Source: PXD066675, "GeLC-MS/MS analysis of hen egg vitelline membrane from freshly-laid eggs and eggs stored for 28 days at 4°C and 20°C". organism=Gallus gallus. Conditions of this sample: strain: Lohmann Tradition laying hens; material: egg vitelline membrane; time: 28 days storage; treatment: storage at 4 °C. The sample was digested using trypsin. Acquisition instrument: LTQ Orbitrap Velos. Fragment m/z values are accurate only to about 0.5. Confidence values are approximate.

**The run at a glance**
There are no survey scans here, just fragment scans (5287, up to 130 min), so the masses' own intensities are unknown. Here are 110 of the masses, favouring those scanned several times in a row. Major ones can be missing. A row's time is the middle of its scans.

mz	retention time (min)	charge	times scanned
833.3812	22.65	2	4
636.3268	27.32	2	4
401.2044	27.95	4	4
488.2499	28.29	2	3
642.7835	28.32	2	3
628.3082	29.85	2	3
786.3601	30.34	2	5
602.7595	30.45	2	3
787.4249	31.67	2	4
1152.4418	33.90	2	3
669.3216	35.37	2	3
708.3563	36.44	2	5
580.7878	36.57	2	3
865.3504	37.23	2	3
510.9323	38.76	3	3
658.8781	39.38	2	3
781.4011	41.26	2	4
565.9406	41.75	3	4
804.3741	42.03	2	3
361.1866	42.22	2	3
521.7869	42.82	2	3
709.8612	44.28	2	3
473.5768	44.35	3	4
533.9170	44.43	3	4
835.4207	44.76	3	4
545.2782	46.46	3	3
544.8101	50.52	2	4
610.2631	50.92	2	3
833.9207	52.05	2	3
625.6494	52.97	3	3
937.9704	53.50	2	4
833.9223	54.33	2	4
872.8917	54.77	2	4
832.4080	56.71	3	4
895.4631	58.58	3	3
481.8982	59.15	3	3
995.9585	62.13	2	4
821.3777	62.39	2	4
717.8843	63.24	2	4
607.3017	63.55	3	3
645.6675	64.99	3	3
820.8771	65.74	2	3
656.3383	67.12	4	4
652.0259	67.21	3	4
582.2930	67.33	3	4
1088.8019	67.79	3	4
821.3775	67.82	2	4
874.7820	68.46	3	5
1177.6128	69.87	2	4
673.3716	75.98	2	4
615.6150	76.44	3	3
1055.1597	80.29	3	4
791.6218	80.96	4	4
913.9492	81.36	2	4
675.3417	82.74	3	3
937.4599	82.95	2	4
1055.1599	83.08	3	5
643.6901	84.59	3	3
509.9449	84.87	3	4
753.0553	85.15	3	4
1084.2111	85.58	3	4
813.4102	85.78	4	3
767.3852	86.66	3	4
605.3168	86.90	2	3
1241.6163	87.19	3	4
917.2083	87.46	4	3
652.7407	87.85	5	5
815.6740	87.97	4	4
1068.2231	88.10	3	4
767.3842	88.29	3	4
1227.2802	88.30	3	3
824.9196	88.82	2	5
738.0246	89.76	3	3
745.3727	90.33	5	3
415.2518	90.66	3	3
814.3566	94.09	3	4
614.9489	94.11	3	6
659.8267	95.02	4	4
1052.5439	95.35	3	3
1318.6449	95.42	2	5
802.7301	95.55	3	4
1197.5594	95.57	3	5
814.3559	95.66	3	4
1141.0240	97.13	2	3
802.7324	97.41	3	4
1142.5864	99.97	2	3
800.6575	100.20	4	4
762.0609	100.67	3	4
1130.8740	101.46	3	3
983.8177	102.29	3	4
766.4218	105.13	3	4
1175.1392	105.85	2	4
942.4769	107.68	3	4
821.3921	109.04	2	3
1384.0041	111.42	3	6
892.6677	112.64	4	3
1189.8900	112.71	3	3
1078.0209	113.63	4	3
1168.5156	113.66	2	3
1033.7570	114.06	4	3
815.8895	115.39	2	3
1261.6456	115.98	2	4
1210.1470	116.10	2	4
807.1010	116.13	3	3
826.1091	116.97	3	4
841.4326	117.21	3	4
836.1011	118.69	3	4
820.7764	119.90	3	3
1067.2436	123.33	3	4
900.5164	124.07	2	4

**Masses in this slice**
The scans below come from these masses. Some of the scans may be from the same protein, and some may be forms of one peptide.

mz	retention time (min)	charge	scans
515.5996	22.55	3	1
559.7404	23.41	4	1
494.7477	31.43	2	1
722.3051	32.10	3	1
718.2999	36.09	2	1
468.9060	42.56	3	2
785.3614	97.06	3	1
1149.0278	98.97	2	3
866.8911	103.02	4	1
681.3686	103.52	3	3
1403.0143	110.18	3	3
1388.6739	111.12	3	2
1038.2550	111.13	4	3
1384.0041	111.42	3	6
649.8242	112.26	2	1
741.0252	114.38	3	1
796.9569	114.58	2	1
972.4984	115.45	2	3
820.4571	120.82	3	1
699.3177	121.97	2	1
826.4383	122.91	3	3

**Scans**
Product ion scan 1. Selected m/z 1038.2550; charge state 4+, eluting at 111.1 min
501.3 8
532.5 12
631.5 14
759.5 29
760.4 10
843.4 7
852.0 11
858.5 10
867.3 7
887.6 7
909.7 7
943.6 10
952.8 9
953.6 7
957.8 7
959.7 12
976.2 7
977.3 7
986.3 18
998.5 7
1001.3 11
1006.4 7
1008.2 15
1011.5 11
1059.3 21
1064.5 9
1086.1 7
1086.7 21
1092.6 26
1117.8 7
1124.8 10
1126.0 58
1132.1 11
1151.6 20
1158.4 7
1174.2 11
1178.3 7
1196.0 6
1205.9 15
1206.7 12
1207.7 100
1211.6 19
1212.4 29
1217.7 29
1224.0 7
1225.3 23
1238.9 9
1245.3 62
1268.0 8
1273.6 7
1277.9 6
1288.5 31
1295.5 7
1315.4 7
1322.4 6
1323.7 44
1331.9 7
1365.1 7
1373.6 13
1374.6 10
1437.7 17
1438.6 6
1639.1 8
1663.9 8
Shortlist:
1. LASTQPGC[Carbamidomethyl]QPTQTTDAFVLFHFPVTQC[Carbamidomethyl]GTTVQVIEDR - probable, 90%
Source protein: Zona pellucida glycoprotein 1 (ZP1, A0A8V0Z7G6)
Interpreted peaks:
501.3 b5+
532.5 y4+
631.5 y5+
759.5 y6+
760.4 y6+ 13C
852.0 y15++
858.5 y7+
943.6 b9+
952.8 b18++
959.7 y8+
1117.8 y10+
1217.7 y32+++
1277.9 y11+
1373.6 b25++

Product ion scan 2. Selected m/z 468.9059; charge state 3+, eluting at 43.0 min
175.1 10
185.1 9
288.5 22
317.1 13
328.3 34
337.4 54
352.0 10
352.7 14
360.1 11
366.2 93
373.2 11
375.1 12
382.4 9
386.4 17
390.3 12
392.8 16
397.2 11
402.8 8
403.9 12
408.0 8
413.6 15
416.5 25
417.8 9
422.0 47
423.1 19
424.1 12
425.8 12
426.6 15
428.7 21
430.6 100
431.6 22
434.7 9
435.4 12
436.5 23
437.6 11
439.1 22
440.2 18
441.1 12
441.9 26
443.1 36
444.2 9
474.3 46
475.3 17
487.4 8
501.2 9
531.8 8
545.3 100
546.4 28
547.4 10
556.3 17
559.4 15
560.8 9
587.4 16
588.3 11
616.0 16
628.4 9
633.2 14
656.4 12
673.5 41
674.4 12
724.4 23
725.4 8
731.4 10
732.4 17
Shortlist: no confident match

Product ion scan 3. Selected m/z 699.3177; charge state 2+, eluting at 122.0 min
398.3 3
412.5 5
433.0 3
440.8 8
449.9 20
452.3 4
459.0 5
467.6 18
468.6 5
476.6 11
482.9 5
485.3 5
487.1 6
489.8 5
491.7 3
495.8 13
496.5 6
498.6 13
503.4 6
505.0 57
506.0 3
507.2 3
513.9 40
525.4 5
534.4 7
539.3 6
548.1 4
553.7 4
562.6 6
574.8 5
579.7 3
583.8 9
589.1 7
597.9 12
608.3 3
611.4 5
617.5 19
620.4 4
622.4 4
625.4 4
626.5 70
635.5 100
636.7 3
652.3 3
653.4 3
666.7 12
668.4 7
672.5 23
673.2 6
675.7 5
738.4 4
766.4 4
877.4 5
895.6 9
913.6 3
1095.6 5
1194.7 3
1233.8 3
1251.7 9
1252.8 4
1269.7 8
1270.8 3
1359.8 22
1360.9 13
Shortlist: unknown

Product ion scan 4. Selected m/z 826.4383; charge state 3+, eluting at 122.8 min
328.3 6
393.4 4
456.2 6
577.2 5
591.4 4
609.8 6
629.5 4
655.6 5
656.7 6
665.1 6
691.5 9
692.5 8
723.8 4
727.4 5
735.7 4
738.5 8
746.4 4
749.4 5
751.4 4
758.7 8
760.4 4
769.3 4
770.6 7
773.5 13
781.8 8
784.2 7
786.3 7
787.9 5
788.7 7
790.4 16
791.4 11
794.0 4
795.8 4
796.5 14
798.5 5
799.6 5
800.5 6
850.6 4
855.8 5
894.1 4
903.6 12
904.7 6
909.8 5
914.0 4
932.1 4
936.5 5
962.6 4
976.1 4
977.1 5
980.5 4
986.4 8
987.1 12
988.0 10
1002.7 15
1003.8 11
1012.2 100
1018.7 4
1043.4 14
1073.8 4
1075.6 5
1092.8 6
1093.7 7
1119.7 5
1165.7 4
Shortlist:
1. DVLQPSSVDSQTAM[Oxidation]VLVNAIVFK - confident, 99%
Source protein: Ovalbumin (SERPINB14, P01012) (or a close relative)
Interpreted peaks:
328.3 b3+
393.4 y3+
456.2 b4+
691.5 y6+
727.4 b7+
738.5 b14++
773.5 y7-NH3+
787.9 b15++
790.4 y7+
791.4 y7+ 13C
903.6 y8+
904.7 y8+ 13C
1002.7 y9+
1003.8 y9+ 13C
1043.4 b20++
1075.6 y20++

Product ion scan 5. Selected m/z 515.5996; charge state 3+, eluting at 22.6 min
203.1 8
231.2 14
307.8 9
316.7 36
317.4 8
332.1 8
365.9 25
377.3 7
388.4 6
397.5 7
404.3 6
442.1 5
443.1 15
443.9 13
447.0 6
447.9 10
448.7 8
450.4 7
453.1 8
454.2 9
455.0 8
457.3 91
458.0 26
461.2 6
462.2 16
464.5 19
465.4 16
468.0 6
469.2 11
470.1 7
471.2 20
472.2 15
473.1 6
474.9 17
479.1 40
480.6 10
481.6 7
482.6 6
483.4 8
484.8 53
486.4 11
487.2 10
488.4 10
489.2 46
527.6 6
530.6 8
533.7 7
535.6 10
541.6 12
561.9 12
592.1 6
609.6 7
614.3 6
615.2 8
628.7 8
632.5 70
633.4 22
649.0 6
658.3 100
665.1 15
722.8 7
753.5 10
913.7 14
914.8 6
Shortlist:
1. TEVRPGLC[Carbamidomethyl]PATSTR - confident, 99%
Source protein: WAP four-disulfide core domain 2 (WFDC2, A0A8V0YTD7)
Interpreted peaks:
231.2 b2+
316.7 y6++
377.3 b7++
457.3 b8++
464.5 y4+
486.4 b4+
530.6 y10++
535.6 y5+
541.6 b10++
592.1 b11++
632.5 y6+
633.4 y6+ 13C
649.0 y12-H2O++
658.3 y12++
753.5 b7+
913.7 b8+
914.8 b8+ 13C

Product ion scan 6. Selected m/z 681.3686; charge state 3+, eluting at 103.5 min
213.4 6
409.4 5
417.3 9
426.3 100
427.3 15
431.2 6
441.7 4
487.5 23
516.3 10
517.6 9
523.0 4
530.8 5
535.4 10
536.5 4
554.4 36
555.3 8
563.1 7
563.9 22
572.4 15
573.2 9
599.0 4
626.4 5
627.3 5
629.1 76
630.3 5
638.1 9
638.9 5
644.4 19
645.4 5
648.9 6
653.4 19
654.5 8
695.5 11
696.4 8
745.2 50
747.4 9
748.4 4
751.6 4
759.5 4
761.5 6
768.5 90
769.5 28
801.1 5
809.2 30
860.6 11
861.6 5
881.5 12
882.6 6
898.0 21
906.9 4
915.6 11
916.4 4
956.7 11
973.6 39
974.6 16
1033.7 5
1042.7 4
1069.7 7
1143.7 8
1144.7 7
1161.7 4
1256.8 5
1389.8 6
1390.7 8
Shortlist:
1. LVYENQLISTIDVQPGPR - confident, 99%
Source protein: Zona pellucida glycoprotein 1 (ZP1, A0A8V0Z7G6)
Interpreted peaks:
426.3 y4+
427.3 y4+ 13C
487.5 b8++
530.8 b9++
535.4 y10++
554.4 y5+
555.3 y5+ 13C
572.4 b10-H2O++
629.1 b11-H2O++
638.1 b11++
653.4 y6+
654.5 y6+ 13C
695.5 b12++
745.2 b13++
747.4 b6+
748.4 b6+ 13C
768.5 y7+
809.2 b14++
860.6 b7+
861.6 b7+ 13C
881.5 y8+
882.6 y8+ 13C
915.6 y16++
973.6 b8+
974.6 b8+ 13C
1069.7 y10+
1143.7 b10-H2O+
1161.7 b10+
1256.8 b11-H2O+
1389.8 b12+

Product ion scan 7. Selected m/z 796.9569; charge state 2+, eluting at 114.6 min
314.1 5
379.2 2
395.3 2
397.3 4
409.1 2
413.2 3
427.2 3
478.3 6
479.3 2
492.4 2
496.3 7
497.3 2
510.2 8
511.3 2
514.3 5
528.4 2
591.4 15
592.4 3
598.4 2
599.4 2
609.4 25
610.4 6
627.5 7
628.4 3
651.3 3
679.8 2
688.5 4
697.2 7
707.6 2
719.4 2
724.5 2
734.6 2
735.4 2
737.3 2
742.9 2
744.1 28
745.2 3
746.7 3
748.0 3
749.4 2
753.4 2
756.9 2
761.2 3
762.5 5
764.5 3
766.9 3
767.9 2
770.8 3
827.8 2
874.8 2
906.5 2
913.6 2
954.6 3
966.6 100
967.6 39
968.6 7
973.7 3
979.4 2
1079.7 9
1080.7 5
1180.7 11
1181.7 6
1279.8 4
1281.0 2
Shortlist:
1. TVIVTIPAFEFSLR - confident, 98%
Source protein: Apolipoprotein B (APOB, A0A8V0XV56)
Interpreted peaks:
314.1 b3+
395.3 b4-H2O+
413.2 b4+
496.3 b5-H2O+
497.3 b5-H2O+ 13C
514.3 b5+
599.4 a6+
609.4 b6-H2O+
610.4 b6-H2O+ 13C
627.5 b6+
628.4 b6+ 13C
651.3 y5+
724.5 b7+
966.6 y8+
967.6 y8+ 13C
1079.7 y9+
1080.7 y9+ 13C
1180.7 y10+
1181.7 y10+ 13C
1279.8 y11+
1281.0 y11+ 13C

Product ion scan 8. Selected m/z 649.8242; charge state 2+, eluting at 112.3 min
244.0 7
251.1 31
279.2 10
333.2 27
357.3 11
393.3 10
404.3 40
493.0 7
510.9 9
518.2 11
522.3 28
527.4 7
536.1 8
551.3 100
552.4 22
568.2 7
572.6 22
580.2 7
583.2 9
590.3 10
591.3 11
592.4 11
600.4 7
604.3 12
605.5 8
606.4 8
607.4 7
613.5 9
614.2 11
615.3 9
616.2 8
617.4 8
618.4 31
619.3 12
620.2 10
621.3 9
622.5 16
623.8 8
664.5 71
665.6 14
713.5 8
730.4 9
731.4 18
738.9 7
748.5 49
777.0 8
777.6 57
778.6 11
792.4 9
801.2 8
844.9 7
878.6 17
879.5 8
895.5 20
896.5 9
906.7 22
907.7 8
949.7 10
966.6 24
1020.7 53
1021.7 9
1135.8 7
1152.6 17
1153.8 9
Shortlist:
1. DYNELLFAWK - confident, 99%
Source protein: Angiotensin-converting enzyme (ACE, Q10751)
Interpreted peaks:
251.1 a2+
279.2 b2+
333.2 y2+ or y5++
393.3 b3+
404.3 y3+
510.9 y8++
522.3 b4+
551.3 y4+
552.4 y4+ 13C
617.4 b5-H2O+
618.4 b5-NH3+
619.3 b5-NH3+ 13C
664.5 y5+
665.6 y5+ 13C
730.4 b6-H2O+
731.4 b6-NH3+
748.5 b6+
777.6 y6+
778.6 y6+ 13C
878.6 b7-NH3+
879.5 b7-NH3+ 13C
895.5 b7+
896.5 b7+ 13C
906.7 y7+
907.7 y7+ 13C
966.6 b8+
1020.7 y8+
1021.7 y8+ 13C
1152.6 b9+
1153.8 b9+ 13C

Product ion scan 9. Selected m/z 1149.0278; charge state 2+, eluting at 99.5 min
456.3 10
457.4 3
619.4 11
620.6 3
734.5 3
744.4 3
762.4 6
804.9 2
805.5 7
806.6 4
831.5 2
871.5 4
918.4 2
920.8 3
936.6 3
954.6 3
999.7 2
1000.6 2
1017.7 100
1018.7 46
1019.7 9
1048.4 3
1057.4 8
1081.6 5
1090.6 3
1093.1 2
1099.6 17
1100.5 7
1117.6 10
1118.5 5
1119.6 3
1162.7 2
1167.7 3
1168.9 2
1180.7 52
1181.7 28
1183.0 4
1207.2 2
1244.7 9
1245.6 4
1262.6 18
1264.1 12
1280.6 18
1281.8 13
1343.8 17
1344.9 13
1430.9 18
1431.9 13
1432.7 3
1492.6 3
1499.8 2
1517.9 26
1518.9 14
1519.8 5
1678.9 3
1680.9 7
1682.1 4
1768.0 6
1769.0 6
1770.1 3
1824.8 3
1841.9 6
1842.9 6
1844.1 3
Shortlist:
1. IATDESYSSYYPDADYPLVK - confident, 99%
Source protein: Zona pellucida glycoprotein 1 (ZP1, A0A8V0Z7G6)
Interpreted peaks:
456.3 y4+
457.4 y4+ 13C
619.4 y5+
620.6 y5+ 13C
734.5 y6+
762.4 b7-H2O+
805.5 y7+
806.6 y7+ 13C
936.6 b9-H2O+
954.6 b9+
999.7 y9-H2O+
1000.6 y9-NH3+
1017.7 y9+
1018.7 y9+ 13C
1099.6 b10-H2O+
1100.5 b10-H2O+ 13C
1117.6 b10+
1118.5 b10+ 13C
1162.7 y10-H2O+
1180.7 y10+
1181.7 y10+ 13C
1262.6 b11-H2O+
1280.6 b11+
1281.8 b11+ 13C
1343.8 y11+
1344.9 y11+ 13C
1430.9 y12+
1431.9 y12+ 13C
1499.8 y13-H2O+
1517.9 y13+
1518.9 y13+ 13C
1678.9 b15+
1680.9 y14+
1682.1 y14+ 13C
1768.0 y15+
1769.0 y15+ 13C
1824.8 b16-NH3+
1841.9 b16+
1842.9 b16+ 13C

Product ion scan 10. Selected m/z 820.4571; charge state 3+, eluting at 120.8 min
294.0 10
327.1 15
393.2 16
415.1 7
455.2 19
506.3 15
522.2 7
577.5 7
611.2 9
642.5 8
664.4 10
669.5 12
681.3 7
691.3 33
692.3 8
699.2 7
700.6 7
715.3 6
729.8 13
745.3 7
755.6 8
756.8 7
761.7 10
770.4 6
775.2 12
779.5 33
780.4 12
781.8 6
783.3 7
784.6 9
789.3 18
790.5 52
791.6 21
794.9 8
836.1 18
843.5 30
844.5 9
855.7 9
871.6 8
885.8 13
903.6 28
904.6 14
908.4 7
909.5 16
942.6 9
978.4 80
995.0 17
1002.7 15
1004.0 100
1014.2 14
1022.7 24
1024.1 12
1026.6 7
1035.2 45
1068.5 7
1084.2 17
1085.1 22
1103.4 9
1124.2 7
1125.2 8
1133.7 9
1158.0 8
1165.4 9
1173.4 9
Shortlist:
1. NVLQPSSVDSQTAMVLVIAIVFK - probable, 90%
Source protein: a variant or close relative of Ovalbumin (SERPINB14, P01012)
Interpreted peaks:
294.0 y2+
327.1 b3+
393.2 y3+
455.2 b4+
506.3 y4+
664.4 b13++
729.8 b14++
770.4 b15-H2O++
779.5 b15++
789.3 y7+
836.1 b16++
1173.4 y22++

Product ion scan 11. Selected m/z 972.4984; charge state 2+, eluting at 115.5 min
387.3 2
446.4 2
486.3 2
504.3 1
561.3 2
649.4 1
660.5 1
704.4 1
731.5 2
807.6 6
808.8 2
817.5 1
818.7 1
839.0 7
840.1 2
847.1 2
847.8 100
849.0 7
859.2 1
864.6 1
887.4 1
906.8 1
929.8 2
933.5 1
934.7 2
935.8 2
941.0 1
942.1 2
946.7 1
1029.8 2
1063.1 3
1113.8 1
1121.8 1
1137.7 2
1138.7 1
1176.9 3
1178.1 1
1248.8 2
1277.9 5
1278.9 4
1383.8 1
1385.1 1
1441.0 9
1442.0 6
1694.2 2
Shortlist:
1. SYPGVYTNVGVFVDWIK - confident, 99%
Source protein: Ovochymase 1 (OVCH2, A0A8V0ZIX6)
Interpreted peaks:
486.3 b5-H2O+
561.3 y4+
807.6 y6+
847.8 y15++
1176.9 y10+
1277.9 y11+
1278.9 y11+ 13C
1441.0 y12+
1442.0 y12+ 13C

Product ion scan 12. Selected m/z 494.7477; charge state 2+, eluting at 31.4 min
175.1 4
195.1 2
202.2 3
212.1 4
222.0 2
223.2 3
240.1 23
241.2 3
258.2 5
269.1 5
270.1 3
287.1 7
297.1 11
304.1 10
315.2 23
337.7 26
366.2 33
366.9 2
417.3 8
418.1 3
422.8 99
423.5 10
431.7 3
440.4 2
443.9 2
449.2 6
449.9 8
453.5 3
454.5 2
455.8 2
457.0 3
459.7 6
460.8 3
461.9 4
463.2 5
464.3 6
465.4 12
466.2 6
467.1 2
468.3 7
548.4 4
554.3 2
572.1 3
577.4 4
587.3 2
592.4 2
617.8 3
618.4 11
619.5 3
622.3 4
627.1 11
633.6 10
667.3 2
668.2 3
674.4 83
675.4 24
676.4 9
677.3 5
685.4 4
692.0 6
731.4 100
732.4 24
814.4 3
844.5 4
Shortlist:
1. GSLGPC[Carbamidomethyl]LER - confident, 99%
Source protein: WAP four-disulfide core domain 2 (WFDC2, A0A8V0YTD7)
Interpreted peaks:
175.1 y1+
240.1 b3-H2O+
258.2 b3+
297.1 b4-H2O+
304.1 y2+
315.2 b4+
337.7 y5++
366.2 y6++
417.3 y3+
418.1 y3+ 13C
422.8 y7++
554.3 b6-H2O+
577.4 y4+
667.3 b7-H2O+
674.4 y5+
675.4 y5+ 13C
685.4 b7+
731.4 y6+
732.4 y6+ 13C
814.4 b8+
844.5 y7+

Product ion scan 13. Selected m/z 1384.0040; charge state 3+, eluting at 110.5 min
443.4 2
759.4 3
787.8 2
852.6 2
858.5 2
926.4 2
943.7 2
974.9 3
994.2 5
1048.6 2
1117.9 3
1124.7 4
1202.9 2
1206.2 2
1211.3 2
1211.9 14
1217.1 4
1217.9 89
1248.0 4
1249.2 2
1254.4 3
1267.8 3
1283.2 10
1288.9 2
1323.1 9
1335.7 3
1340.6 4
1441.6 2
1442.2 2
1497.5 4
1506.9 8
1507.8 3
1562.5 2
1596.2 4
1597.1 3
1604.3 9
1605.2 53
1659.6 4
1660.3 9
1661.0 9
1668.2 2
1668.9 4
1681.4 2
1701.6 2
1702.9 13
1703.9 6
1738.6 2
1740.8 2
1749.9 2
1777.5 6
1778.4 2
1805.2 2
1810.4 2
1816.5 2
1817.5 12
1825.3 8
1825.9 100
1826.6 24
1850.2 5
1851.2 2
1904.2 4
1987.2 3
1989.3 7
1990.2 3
Shortlist:
1. LASTQPGC[Carbamidomethyl]QPTQTTDAFVLFHFPVTQC[Carbamidomethyl]GTTVQVIEDR - probable, 90%
Source protein: Zona pellucida glycoprotein 1 (ZP1, A0A8V0Z7G6)
Interpreted peaks:
759.4 y6+
926.4 b9-NH3+
994.2 y17++
1117.9 y10+
1441.6 y25++
1506.9 y13+
1507.8 y13+ 13C
1604.3 y28++
1659.6 y29-H2O++
1660.3 y29-NH3++
1702.9 y15+
1703.9 y15+ 13C
1816.5 y32-H2O++
1825.3 y32++
1850.2 y16+
1851.2 y16+ 13C
1904.2 b18+
1987.2 y17+

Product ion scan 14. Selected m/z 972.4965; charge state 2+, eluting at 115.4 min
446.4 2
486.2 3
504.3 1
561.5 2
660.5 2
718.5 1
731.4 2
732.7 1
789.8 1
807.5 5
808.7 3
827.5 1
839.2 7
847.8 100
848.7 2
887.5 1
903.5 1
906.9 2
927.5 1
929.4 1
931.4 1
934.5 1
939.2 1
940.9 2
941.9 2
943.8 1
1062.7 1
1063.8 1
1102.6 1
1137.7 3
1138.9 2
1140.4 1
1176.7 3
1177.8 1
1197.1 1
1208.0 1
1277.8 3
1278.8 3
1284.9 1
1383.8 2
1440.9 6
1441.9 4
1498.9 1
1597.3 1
Same precursor as scan 11 and at about the same time. Shared peaks include that scan's y4+, y6+, y10+, y11+, y12+ and y15++.
Shortlist:
1. SYPGVYTNVGVFVDWIK - confident, 99%
Source protein: Ovochymase 1 (OVCH2, A0A8V0ZIX6)
Interpreted peaks:
446.4 y3+
561.5 y4+
660.5 y5+
807.5 y6+
847.8 y15++
1137.7 b11+
1138.9 b11+ 13C
1176.7 y10+
1177.8 y10+ 13C
1277.8 y11+
1278.8 y11+ 13C
1383.8 b13+
1440.9 y12+
1441.9 y12+ 13C

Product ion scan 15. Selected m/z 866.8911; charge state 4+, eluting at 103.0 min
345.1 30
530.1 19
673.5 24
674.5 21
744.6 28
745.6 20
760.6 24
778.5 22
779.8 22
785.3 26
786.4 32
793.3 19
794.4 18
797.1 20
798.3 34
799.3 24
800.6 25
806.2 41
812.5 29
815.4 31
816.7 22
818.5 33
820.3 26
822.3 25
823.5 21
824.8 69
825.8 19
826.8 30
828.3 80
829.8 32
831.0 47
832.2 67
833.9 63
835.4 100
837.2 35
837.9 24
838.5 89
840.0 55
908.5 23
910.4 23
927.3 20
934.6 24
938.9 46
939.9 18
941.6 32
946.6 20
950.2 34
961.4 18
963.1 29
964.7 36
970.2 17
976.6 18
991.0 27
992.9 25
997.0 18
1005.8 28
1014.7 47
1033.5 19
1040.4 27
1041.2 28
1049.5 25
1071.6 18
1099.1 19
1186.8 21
Shortlist: none found

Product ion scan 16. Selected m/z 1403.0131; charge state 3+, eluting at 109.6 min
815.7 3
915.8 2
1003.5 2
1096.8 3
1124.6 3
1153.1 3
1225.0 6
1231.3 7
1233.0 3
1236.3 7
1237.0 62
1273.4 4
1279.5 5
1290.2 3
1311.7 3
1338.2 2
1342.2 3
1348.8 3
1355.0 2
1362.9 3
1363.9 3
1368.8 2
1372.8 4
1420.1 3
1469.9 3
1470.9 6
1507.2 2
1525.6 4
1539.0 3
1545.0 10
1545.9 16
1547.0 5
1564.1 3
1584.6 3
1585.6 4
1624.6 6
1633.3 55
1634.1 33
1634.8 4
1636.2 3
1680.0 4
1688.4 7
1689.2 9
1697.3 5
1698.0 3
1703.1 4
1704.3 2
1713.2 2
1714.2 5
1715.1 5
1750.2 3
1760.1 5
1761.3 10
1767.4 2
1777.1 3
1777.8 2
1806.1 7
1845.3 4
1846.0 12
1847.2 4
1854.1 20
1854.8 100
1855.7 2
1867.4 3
Shortlist:
1. LASTQPGC[Carbamidomethyl]QPTQTTDAFVLFH[Carbamidomethyl]FPVTQC[Carbamidomethyl]GTTVQVIEDR - unlikely, 15%
2. LASTQPGC[Carbamidomethyl]QPTQTTDAFVLFHFPVTQC[Carbamidomethyl]GTTVQVIED[Carbamidomethyl]R - unlikely, 10%
3. LASTQPGC[Carbamidomethyl]QPTQTTD[Carbamidomethyl]AFVLFHFPVTQC[Carbamidomethyl]GTTVQVIEDR - unlikely, 10%
4. LASTQPGC[Carbamidomethyl]QPTQTTDAFVLFHFPVTQC[Carbamidomethyl]GTTVQVIE[Carbamidomethyl]DR - unlikely, 5%
5. another sequence or form - possible, 60%
Source protein: Zona pellucida glycoprotein 1 (ZP1, A0A8V0Z7G6), if the peptide is right
Interpreted peaks, taking the likeliest candidate:
1124.6 b11-NH3+
1368.8 y23++
1469.9 y25++
1545.9 b27++
1633.3 y28++
1854.1 y32++

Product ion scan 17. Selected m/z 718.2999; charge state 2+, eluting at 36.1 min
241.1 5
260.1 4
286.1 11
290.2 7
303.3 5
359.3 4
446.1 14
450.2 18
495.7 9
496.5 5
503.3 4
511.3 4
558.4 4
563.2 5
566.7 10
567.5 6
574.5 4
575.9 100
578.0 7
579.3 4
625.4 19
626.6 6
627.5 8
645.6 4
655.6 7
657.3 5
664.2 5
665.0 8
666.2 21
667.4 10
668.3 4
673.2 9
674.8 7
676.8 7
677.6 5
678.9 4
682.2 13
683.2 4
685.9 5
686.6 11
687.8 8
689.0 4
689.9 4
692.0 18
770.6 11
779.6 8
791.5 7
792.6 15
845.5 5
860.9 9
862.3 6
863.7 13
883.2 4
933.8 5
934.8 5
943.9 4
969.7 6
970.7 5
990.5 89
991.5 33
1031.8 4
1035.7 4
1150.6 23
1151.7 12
Shortlist:
1. DAVC[Carbamidomethyl]PNLC[Carbamidomethyl]TDDR - confident, 99%
Source protein: WAP four-disulfide core domain 2 (WFDC2, A0A8V0YTD7)
Interpreted peaks:
286.1 b3+
290.2 y2+
446.1 b4+
495.7 y8++
575.9 y9++
625.4 y10++
657.3 b6+
666.2 y5+
667.4 y5+ 13C
770.6 b7+
779.6 y6+
990.5 y8+
991.5 y8+ 13C
1150.6 y9+
1151.7 y9+ 13C

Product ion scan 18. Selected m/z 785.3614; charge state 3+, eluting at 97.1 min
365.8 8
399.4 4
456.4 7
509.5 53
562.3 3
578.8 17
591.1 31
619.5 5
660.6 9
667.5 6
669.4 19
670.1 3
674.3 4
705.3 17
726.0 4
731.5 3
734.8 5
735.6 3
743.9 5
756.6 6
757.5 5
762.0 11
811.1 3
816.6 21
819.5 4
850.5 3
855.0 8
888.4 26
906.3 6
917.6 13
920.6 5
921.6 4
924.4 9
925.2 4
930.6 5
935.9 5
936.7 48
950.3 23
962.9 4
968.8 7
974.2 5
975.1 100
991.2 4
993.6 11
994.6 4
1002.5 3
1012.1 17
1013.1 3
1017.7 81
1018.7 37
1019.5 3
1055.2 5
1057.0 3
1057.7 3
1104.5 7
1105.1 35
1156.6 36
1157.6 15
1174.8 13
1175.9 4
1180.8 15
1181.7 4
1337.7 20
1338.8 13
Shortlist:
1. [Carbamidomethyl]-IATDESYSSYYPDADYPLVK - unlikely, 25%
2. IATD[Carbamidomethyl]ESYSSYYPDADYPLVK - unlikely, 5%
3. IATDE[Carbamidomethyl]SYSSYYPDADYPLVK - unlikely, 5%
4. another sequence or form - likely, 65%
Source protein: Zona pellucida glycoprotein 1 (ZP1, A0A8V0Z7G6), if the peptide is right
Interpreted peaks, taking the likeliest candidate:
456.4 y4+
509.5 y9++
578.8 b10-H2O++
591.1 y10++
619.5 y5+
660.6 b11-H2O++
669.4 b11++
674.3 b6+
811.1 b14++
819.5 b7-H2O+
920.6 y8+
924.4 b8+
950.3 b16++
993.6 b9-H2O+
994.6 b9-H2O+ 13C
1017.7 y9+
1018.7 y9+ 13C
1055.2 b18++
1057.0 y18++
1156.6 b10-H2O+
1157.6 b10-H2O+ 13C
1174.8 b10+
1175.9 b10+ 13C
1180.8 y10+
1181.7 y10+ 13C
1337.7 b11+
1338.8 b11+ 13C

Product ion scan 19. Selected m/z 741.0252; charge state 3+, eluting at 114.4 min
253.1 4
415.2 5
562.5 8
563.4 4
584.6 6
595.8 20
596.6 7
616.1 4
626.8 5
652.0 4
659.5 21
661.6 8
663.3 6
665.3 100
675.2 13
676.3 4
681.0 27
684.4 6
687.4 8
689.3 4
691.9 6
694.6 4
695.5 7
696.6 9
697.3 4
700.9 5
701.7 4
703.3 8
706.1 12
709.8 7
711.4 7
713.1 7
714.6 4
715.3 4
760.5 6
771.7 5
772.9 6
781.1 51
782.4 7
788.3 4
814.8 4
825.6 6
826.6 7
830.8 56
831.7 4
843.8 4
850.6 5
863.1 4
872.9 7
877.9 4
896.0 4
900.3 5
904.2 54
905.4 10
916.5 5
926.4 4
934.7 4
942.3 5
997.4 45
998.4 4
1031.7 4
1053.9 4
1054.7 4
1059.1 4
Shortlist:
1. DLWM[Oxidation]VVTGIHDLTEQEYR - confident, 99%
Source protein: Ovochymase 1 (OVCH2, A0A8V0ZIX6)
Interpreted peaks:
415.2 b3+
562.5 b4+
595.8 y9++
665.3 y16+++
681.0 y11++
760.5 b6+
781.1 y13++
830.8 y14++
877.9 b15++
904.2 y15++
997.4 y16++

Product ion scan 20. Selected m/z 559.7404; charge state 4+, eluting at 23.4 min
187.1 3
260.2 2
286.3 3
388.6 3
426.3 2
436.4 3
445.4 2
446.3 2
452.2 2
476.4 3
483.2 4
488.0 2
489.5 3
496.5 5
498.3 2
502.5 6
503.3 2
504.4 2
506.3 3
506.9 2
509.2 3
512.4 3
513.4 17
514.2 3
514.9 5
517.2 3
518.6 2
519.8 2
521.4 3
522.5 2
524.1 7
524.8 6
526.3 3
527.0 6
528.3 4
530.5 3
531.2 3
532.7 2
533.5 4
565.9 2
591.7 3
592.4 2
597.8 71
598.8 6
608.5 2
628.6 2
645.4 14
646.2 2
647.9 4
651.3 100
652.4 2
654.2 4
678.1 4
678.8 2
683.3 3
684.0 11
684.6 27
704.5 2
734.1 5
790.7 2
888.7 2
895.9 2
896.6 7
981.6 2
Shortlist:
1. DAVC[Carbamidomethyl]PNLC[Carbamidomethyl]TDDRDC[Carbamidomethyl]PGDKK - probable, 95%
Source protein: WAP four-disulfide core domain 2 (WFDC2, A0A8V0YTD7)
Interpreted peaks:
187.1 b2+
286.3 b3+
597.8 y15+++
651.3 y16+++
684.0 y17+++

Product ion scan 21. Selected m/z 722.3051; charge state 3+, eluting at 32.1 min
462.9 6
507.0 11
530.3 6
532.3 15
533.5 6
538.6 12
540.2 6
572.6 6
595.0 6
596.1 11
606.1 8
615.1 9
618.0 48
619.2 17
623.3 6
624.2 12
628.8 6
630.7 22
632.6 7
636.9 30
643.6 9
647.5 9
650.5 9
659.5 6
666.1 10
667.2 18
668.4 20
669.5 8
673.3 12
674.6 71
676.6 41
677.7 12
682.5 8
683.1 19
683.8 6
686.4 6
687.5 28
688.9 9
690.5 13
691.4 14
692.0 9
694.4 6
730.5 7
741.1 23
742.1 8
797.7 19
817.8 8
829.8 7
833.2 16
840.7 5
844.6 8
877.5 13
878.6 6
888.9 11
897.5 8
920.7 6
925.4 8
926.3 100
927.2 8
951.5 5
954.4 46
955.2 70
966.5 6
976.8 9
Shortlist:
1. GSLGPC[Carbamidomethyl]LERC[Carbamidomethyl]DSDADC[Carbamidomethyl]PGAK - confident, 99%
Source protein: WAP four-disulfide core domain 2 (WFDC2, A0A8V0YTD7)
Interpreted peaks:
532.3 y5+
618.0 y16+++
623.3 b11++
636.9 y17+++
674.6 y18+++
676.6 y12++
741.1 y13++
797.7 y14++
833.2 y8+
877.5 y15++
897.5 b16++
926.3 y16++
954.4 y17++

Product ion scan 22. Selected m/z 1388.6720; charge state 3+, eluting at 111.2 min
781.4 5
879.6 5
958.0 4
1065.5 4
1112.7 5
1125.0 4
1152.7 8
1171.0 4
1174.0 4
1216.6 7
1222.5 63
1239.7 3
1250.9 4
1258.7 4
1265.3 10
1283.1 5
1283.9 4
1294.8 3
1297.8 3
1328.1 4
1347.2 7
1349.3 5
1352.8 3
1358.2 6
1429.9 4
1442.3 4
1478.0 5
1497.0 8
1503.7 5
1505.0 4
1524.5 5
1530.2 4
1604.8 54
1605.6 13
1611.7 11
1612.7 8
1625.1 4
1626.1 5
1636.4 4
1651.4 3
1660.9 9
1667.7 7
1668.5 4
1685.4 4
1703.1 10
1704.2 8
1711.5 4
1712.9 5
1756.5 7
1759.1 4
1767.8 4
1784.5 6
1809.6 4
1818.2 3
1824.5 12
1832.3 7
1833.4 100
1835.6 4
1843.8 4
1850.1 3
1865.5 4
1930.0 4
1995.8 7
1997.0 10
Shortlist: no confident match

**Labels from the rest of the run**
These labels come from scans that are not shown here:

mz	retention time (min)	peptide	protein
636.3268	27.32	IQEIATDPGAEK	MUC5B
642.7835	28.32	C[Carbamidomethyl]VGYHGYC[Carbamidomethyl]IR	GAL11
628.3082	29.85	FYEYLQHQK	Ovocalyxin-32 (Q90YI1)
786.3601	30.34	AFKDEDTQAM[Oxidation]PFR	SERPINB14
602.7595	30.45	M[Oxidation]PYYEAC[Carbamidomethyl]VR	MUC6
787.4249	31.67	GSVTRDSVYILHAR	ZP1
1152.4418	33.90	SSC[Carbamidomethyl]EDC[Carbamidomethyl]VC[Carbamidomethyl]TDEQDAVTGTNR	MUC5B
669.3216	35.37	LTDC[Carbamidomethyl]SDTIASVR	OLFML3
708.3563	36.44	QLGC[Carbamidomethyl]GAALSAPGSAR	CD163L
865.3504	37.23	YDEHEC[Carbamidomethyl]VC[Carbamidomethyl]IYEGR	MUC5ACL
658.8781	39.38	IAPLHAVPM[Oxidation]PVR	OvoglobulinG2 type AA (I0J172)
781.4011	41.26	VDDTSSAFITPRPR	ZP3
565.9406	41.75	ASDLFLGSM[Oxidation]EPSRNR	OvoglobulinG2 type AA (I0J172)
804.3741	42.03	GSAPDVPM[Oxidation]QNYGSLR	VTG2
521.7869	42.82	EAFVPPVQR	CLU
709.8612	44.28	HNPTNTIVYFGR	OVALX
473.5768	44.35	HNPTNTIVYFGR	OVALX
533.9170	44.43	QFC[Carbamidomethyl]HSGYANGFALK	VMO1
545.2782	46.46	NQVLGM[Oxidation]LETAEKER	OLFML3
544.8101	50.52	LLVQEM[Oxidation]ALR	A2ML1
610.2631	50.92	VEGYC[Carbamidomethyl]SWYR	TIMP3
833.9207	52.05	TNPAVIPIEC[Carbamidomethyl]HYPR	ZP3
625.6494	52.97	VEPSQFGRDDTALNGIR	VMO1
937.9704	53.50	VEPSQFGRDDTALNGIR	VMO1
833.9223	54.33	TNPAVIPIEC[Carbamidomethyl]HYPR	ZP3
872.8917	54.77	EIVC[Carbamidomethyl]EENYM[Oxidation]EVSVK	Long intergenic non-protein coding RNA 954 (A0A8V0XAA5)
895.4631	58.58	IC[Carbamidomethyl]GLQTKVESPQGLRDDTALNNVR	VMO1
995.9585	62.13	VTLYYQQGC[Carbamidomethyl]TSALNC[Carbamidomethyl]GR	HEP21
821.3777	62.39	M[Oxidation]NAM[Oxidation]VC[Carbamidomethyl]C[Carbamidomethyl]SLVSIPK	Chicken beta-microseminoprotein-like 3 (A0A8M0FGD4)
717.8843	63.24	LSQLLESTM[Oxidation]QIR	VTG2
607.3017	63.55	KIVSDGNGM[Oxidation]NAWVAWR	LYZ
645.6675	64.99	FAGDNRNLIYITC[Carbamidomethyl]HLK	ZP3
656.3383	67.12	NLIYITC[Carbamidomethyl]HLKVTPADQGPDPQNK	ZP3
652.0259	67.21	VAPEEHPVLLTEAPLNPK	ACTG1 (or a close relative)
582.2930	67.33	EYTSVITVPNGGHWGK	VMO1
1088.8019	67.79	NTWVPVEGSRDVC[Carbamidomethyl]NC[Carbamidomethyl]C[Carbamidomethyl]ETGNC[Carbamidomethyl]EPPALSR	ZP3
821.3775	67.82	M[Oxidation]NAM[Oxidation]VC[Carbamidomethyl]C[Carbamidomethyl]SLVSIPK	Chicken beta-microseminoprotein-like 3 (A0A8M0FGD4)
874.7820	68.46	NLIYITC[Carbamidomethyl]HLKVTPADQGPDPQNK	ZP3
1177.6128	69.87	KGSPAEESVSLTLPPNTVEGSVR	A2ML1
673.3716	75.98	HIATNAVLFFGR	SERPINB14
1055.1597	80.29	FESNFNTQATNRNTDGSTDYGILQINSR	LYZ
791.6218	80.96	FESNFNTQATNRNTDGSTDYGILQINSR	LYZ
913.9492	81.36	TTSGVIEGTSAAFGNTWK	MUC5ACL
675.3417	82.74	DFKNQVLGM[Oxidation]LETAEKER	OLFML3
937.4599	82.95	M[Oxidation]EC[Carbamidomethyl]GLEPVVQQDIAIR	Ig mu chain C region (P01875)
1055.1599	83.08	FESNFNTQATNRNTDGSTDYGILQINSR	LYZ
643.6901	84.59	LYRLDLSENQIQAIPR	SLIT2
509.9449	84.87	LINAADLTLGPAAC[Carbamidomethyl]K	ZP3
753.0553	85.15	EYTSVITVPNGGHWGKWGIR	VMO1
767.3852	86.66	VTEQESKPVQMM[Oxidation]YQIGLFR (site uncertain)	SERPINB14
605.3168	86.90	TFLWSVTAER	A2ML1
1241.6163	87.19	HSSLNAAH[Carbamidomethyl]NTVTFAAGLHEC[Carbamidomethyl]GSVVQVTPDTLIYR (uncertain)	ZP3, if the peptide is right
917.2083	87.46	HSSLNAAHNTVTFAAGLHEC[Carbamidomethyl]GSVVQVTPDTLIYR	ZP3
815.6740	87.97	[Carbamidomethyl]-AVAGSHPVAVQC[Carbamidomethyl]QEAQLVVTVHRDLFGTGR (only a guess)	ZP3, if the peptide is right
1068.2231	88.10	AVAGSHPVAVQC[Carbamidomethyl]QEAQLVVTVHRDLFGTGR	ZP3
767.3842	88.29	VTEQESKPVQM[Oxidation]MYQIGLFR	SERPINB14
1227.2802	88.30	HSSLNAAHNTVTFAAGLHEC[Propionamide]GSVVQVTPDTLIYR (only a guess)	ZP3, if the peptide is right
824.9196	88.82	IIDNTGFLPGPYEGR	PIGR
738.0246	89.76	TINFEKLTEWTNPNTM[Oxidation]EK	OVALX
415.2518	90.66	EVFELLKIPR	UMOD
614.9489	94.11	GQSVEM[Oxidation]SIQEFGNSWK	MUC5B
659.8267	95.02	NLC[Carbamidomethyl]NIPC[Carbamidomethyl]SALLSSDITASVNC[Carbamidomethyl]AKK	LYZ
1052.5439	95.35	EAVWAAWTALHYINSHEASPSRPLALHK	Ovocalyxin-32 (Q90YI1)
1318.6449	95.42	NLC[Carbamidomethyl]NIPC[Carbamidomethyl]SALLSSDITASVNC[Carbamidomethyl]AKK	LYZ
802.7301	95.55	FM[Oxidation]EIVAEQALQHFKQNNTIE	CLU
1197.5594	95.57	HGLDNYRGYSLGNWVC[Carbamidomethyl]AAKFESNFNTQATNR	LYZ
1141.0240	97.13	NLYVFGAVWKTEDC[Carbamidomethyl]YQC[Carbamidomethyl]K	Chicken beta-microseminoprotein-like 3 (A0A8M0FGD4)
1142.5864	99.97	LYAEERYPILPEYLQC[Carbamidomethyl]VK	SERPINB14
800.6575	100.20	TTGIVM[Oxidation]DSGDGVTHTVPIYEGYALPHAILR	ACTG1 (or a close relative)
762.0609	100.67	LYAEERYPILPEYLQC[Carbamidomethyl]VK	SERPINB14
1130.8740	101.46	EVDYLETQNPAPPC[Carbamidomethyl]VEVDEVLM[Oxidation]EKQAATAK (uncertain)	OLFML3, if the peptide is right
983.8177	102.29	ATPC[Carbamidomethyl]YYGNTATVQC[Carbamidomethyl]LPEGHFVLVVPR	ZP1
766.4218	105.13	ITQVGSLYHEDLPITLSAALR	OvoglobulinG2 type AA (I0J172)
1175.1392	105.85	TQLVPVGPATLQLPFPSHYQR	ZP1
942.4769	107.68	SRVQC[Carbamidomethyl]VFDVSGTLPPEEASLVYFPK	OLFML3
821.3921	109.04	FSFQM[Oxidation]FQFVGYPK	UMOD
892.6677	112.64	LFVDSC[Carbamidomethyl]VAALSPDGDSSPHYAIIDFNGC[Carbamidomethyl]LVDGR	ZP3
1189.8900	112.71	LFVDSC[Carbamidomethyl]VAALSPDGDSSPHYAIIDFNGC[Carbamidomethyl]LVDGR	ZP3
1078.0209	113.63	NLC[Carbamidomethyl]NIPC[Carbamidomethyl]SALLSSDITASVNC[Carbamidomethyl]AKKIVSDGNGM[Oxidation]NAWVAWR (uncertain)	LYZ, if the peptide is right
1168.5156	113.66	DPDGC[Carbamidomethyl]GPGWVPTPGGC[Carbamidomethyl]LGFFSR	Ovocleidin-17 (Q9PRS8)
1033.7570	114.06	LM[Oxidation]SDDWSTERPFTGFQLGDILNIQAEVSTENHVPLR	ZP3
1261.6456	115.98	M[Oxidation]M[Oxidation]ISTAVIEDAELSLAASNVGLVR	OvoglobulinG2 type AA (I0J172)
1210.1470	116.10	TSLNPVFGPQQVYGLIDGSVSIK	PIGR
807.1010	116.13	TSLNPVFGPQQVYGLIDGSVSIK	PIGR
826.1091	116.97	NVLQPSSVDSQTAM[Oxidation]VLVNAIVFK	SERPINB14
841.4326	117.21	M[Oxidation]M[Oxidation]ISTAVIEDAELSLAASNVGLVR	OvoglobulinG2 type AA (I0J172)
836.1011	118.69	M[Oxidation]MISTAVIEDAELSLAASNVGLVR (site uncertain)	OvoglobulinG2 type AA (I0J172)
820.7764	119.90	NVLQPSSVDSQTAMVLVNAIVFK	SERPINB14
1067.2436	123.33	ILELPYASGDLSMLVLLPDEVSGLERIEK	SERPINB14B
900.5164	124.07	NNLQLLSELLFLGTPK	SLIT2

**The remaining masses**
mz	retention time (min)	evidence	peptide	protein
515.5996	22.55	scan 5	TEVRPGLC[Carbamidomethyl]PATSTR	WFDC2
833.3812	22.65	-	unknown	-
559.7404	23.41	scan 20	DAVC[Carbamidomethyl]PNLC[Carbamidomethyl]TDDRDC[Carbamidomethyl]PGDKK	WFDC2
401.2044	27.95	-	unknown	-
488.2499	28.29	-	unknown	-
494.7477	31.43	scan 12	GSLGPC[Carbamidomethyl]LER	WFDC2
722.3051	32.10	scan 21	GSLGPC[Carbamidomethyl]LERC[Carbamidomethyl]DSDADC[Carbamidomethyl]PGAK	WFDC2
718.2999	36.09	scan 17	DAVC[Carbamidomethyl]PNLC[Carbamidomethyl]TDDR	WFDC2
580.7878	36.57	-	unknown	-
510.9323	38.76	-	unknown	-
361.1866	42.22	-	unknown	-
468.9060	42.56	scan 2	unknown	-
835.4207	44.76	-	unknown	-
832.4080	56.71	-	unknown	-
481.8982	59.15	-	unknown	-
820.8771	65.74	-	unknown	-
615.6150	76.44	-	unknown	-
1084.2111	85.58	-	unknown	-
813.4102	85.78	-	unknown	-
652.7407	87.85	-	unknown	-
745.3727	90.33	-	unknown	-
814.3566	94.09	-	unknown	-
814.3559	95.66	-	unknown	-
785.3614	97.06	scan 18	[Carbamidomethyl]-IATDESYSSYYPDADYPLVK (only a guess)	ZP1, if the peptide is right
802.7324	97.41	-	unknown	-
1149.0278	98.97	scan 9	IATDESYSSYYPDADYPLVK	ZP1
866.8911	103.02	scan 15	unknown	-
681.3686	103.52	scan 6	LVYENQLISTIDVQPGPR	ZP1
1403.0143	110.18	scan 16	LASTQPGC[Carbamidomethyl]QPTQTTDAFVLFH[Carbamidomethyl]FPVTQC[Carbamidomethyl]GTTVQVIEDR (only a guess)	ZP1, if the peptide is right
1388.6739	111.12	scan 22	unknown	-
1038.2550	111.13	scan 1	LASTQPGC[Carbamidomethyl]QPTQTTDAFVLFHFPVTQC[Carbamidomethyl]GTTVQVIEDR	ZP1
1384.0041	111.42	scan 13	LASTQPGC[Carbamidomethyl]QPTQTTDAFVLFHFPVTQC[Carbamidomethyl]GTTVQVIEDR	ZP1
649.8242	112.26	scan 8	DYNELLFAWK	ACE
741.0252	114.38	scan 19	DLWM[Oxidation]VVTGIHDLTEQEYR	OVCH2
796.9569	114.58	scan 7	TVIVTIPAFEFSLR	APOB
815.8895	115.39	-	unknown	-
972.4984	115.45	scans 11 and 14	SYPGVYTNVGVFVDWIK	OVCH2
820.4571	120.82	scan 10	NVLQPSSVDSQTAMVLVIAIVFK	a variant or close relative of SERPINB14
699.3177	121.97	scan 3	unknown	-
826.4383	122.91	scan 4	DVLQPSSVDSQTAM[Oxidation]VLVNAIVFK	SERPINB14 (or a close relative)

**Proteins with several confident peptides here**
- Scans 1, 6, 9 and 13: 3 peptides of Zona pellucida glycoprotein 1 (ZP1, A0A8V0Z7G6). These scans cover residues 718-772 and 822-841 of its 1100 residues. Scans 16 and 18 may belong here too.
- Scans 4 and 10: 2 peptides of Ovalbumin (SERPINB14, P01012) or of its close relatives.
- Scans 5, 12, 17, 20 and 21: 5 peptides of WAP four-disulfide core domain 2 (WFDC2, A0A8V0YTD7). These scans cover residues 153-171, 198-217 and 232-245 of its 282 residues.
- Scans 11, 14 and 19: 2 peptides of Ovochymase 1 (OVCH2, A0A8V0ZIX6). These scans cover residues 666-683 and 834-850 of its 863 residues.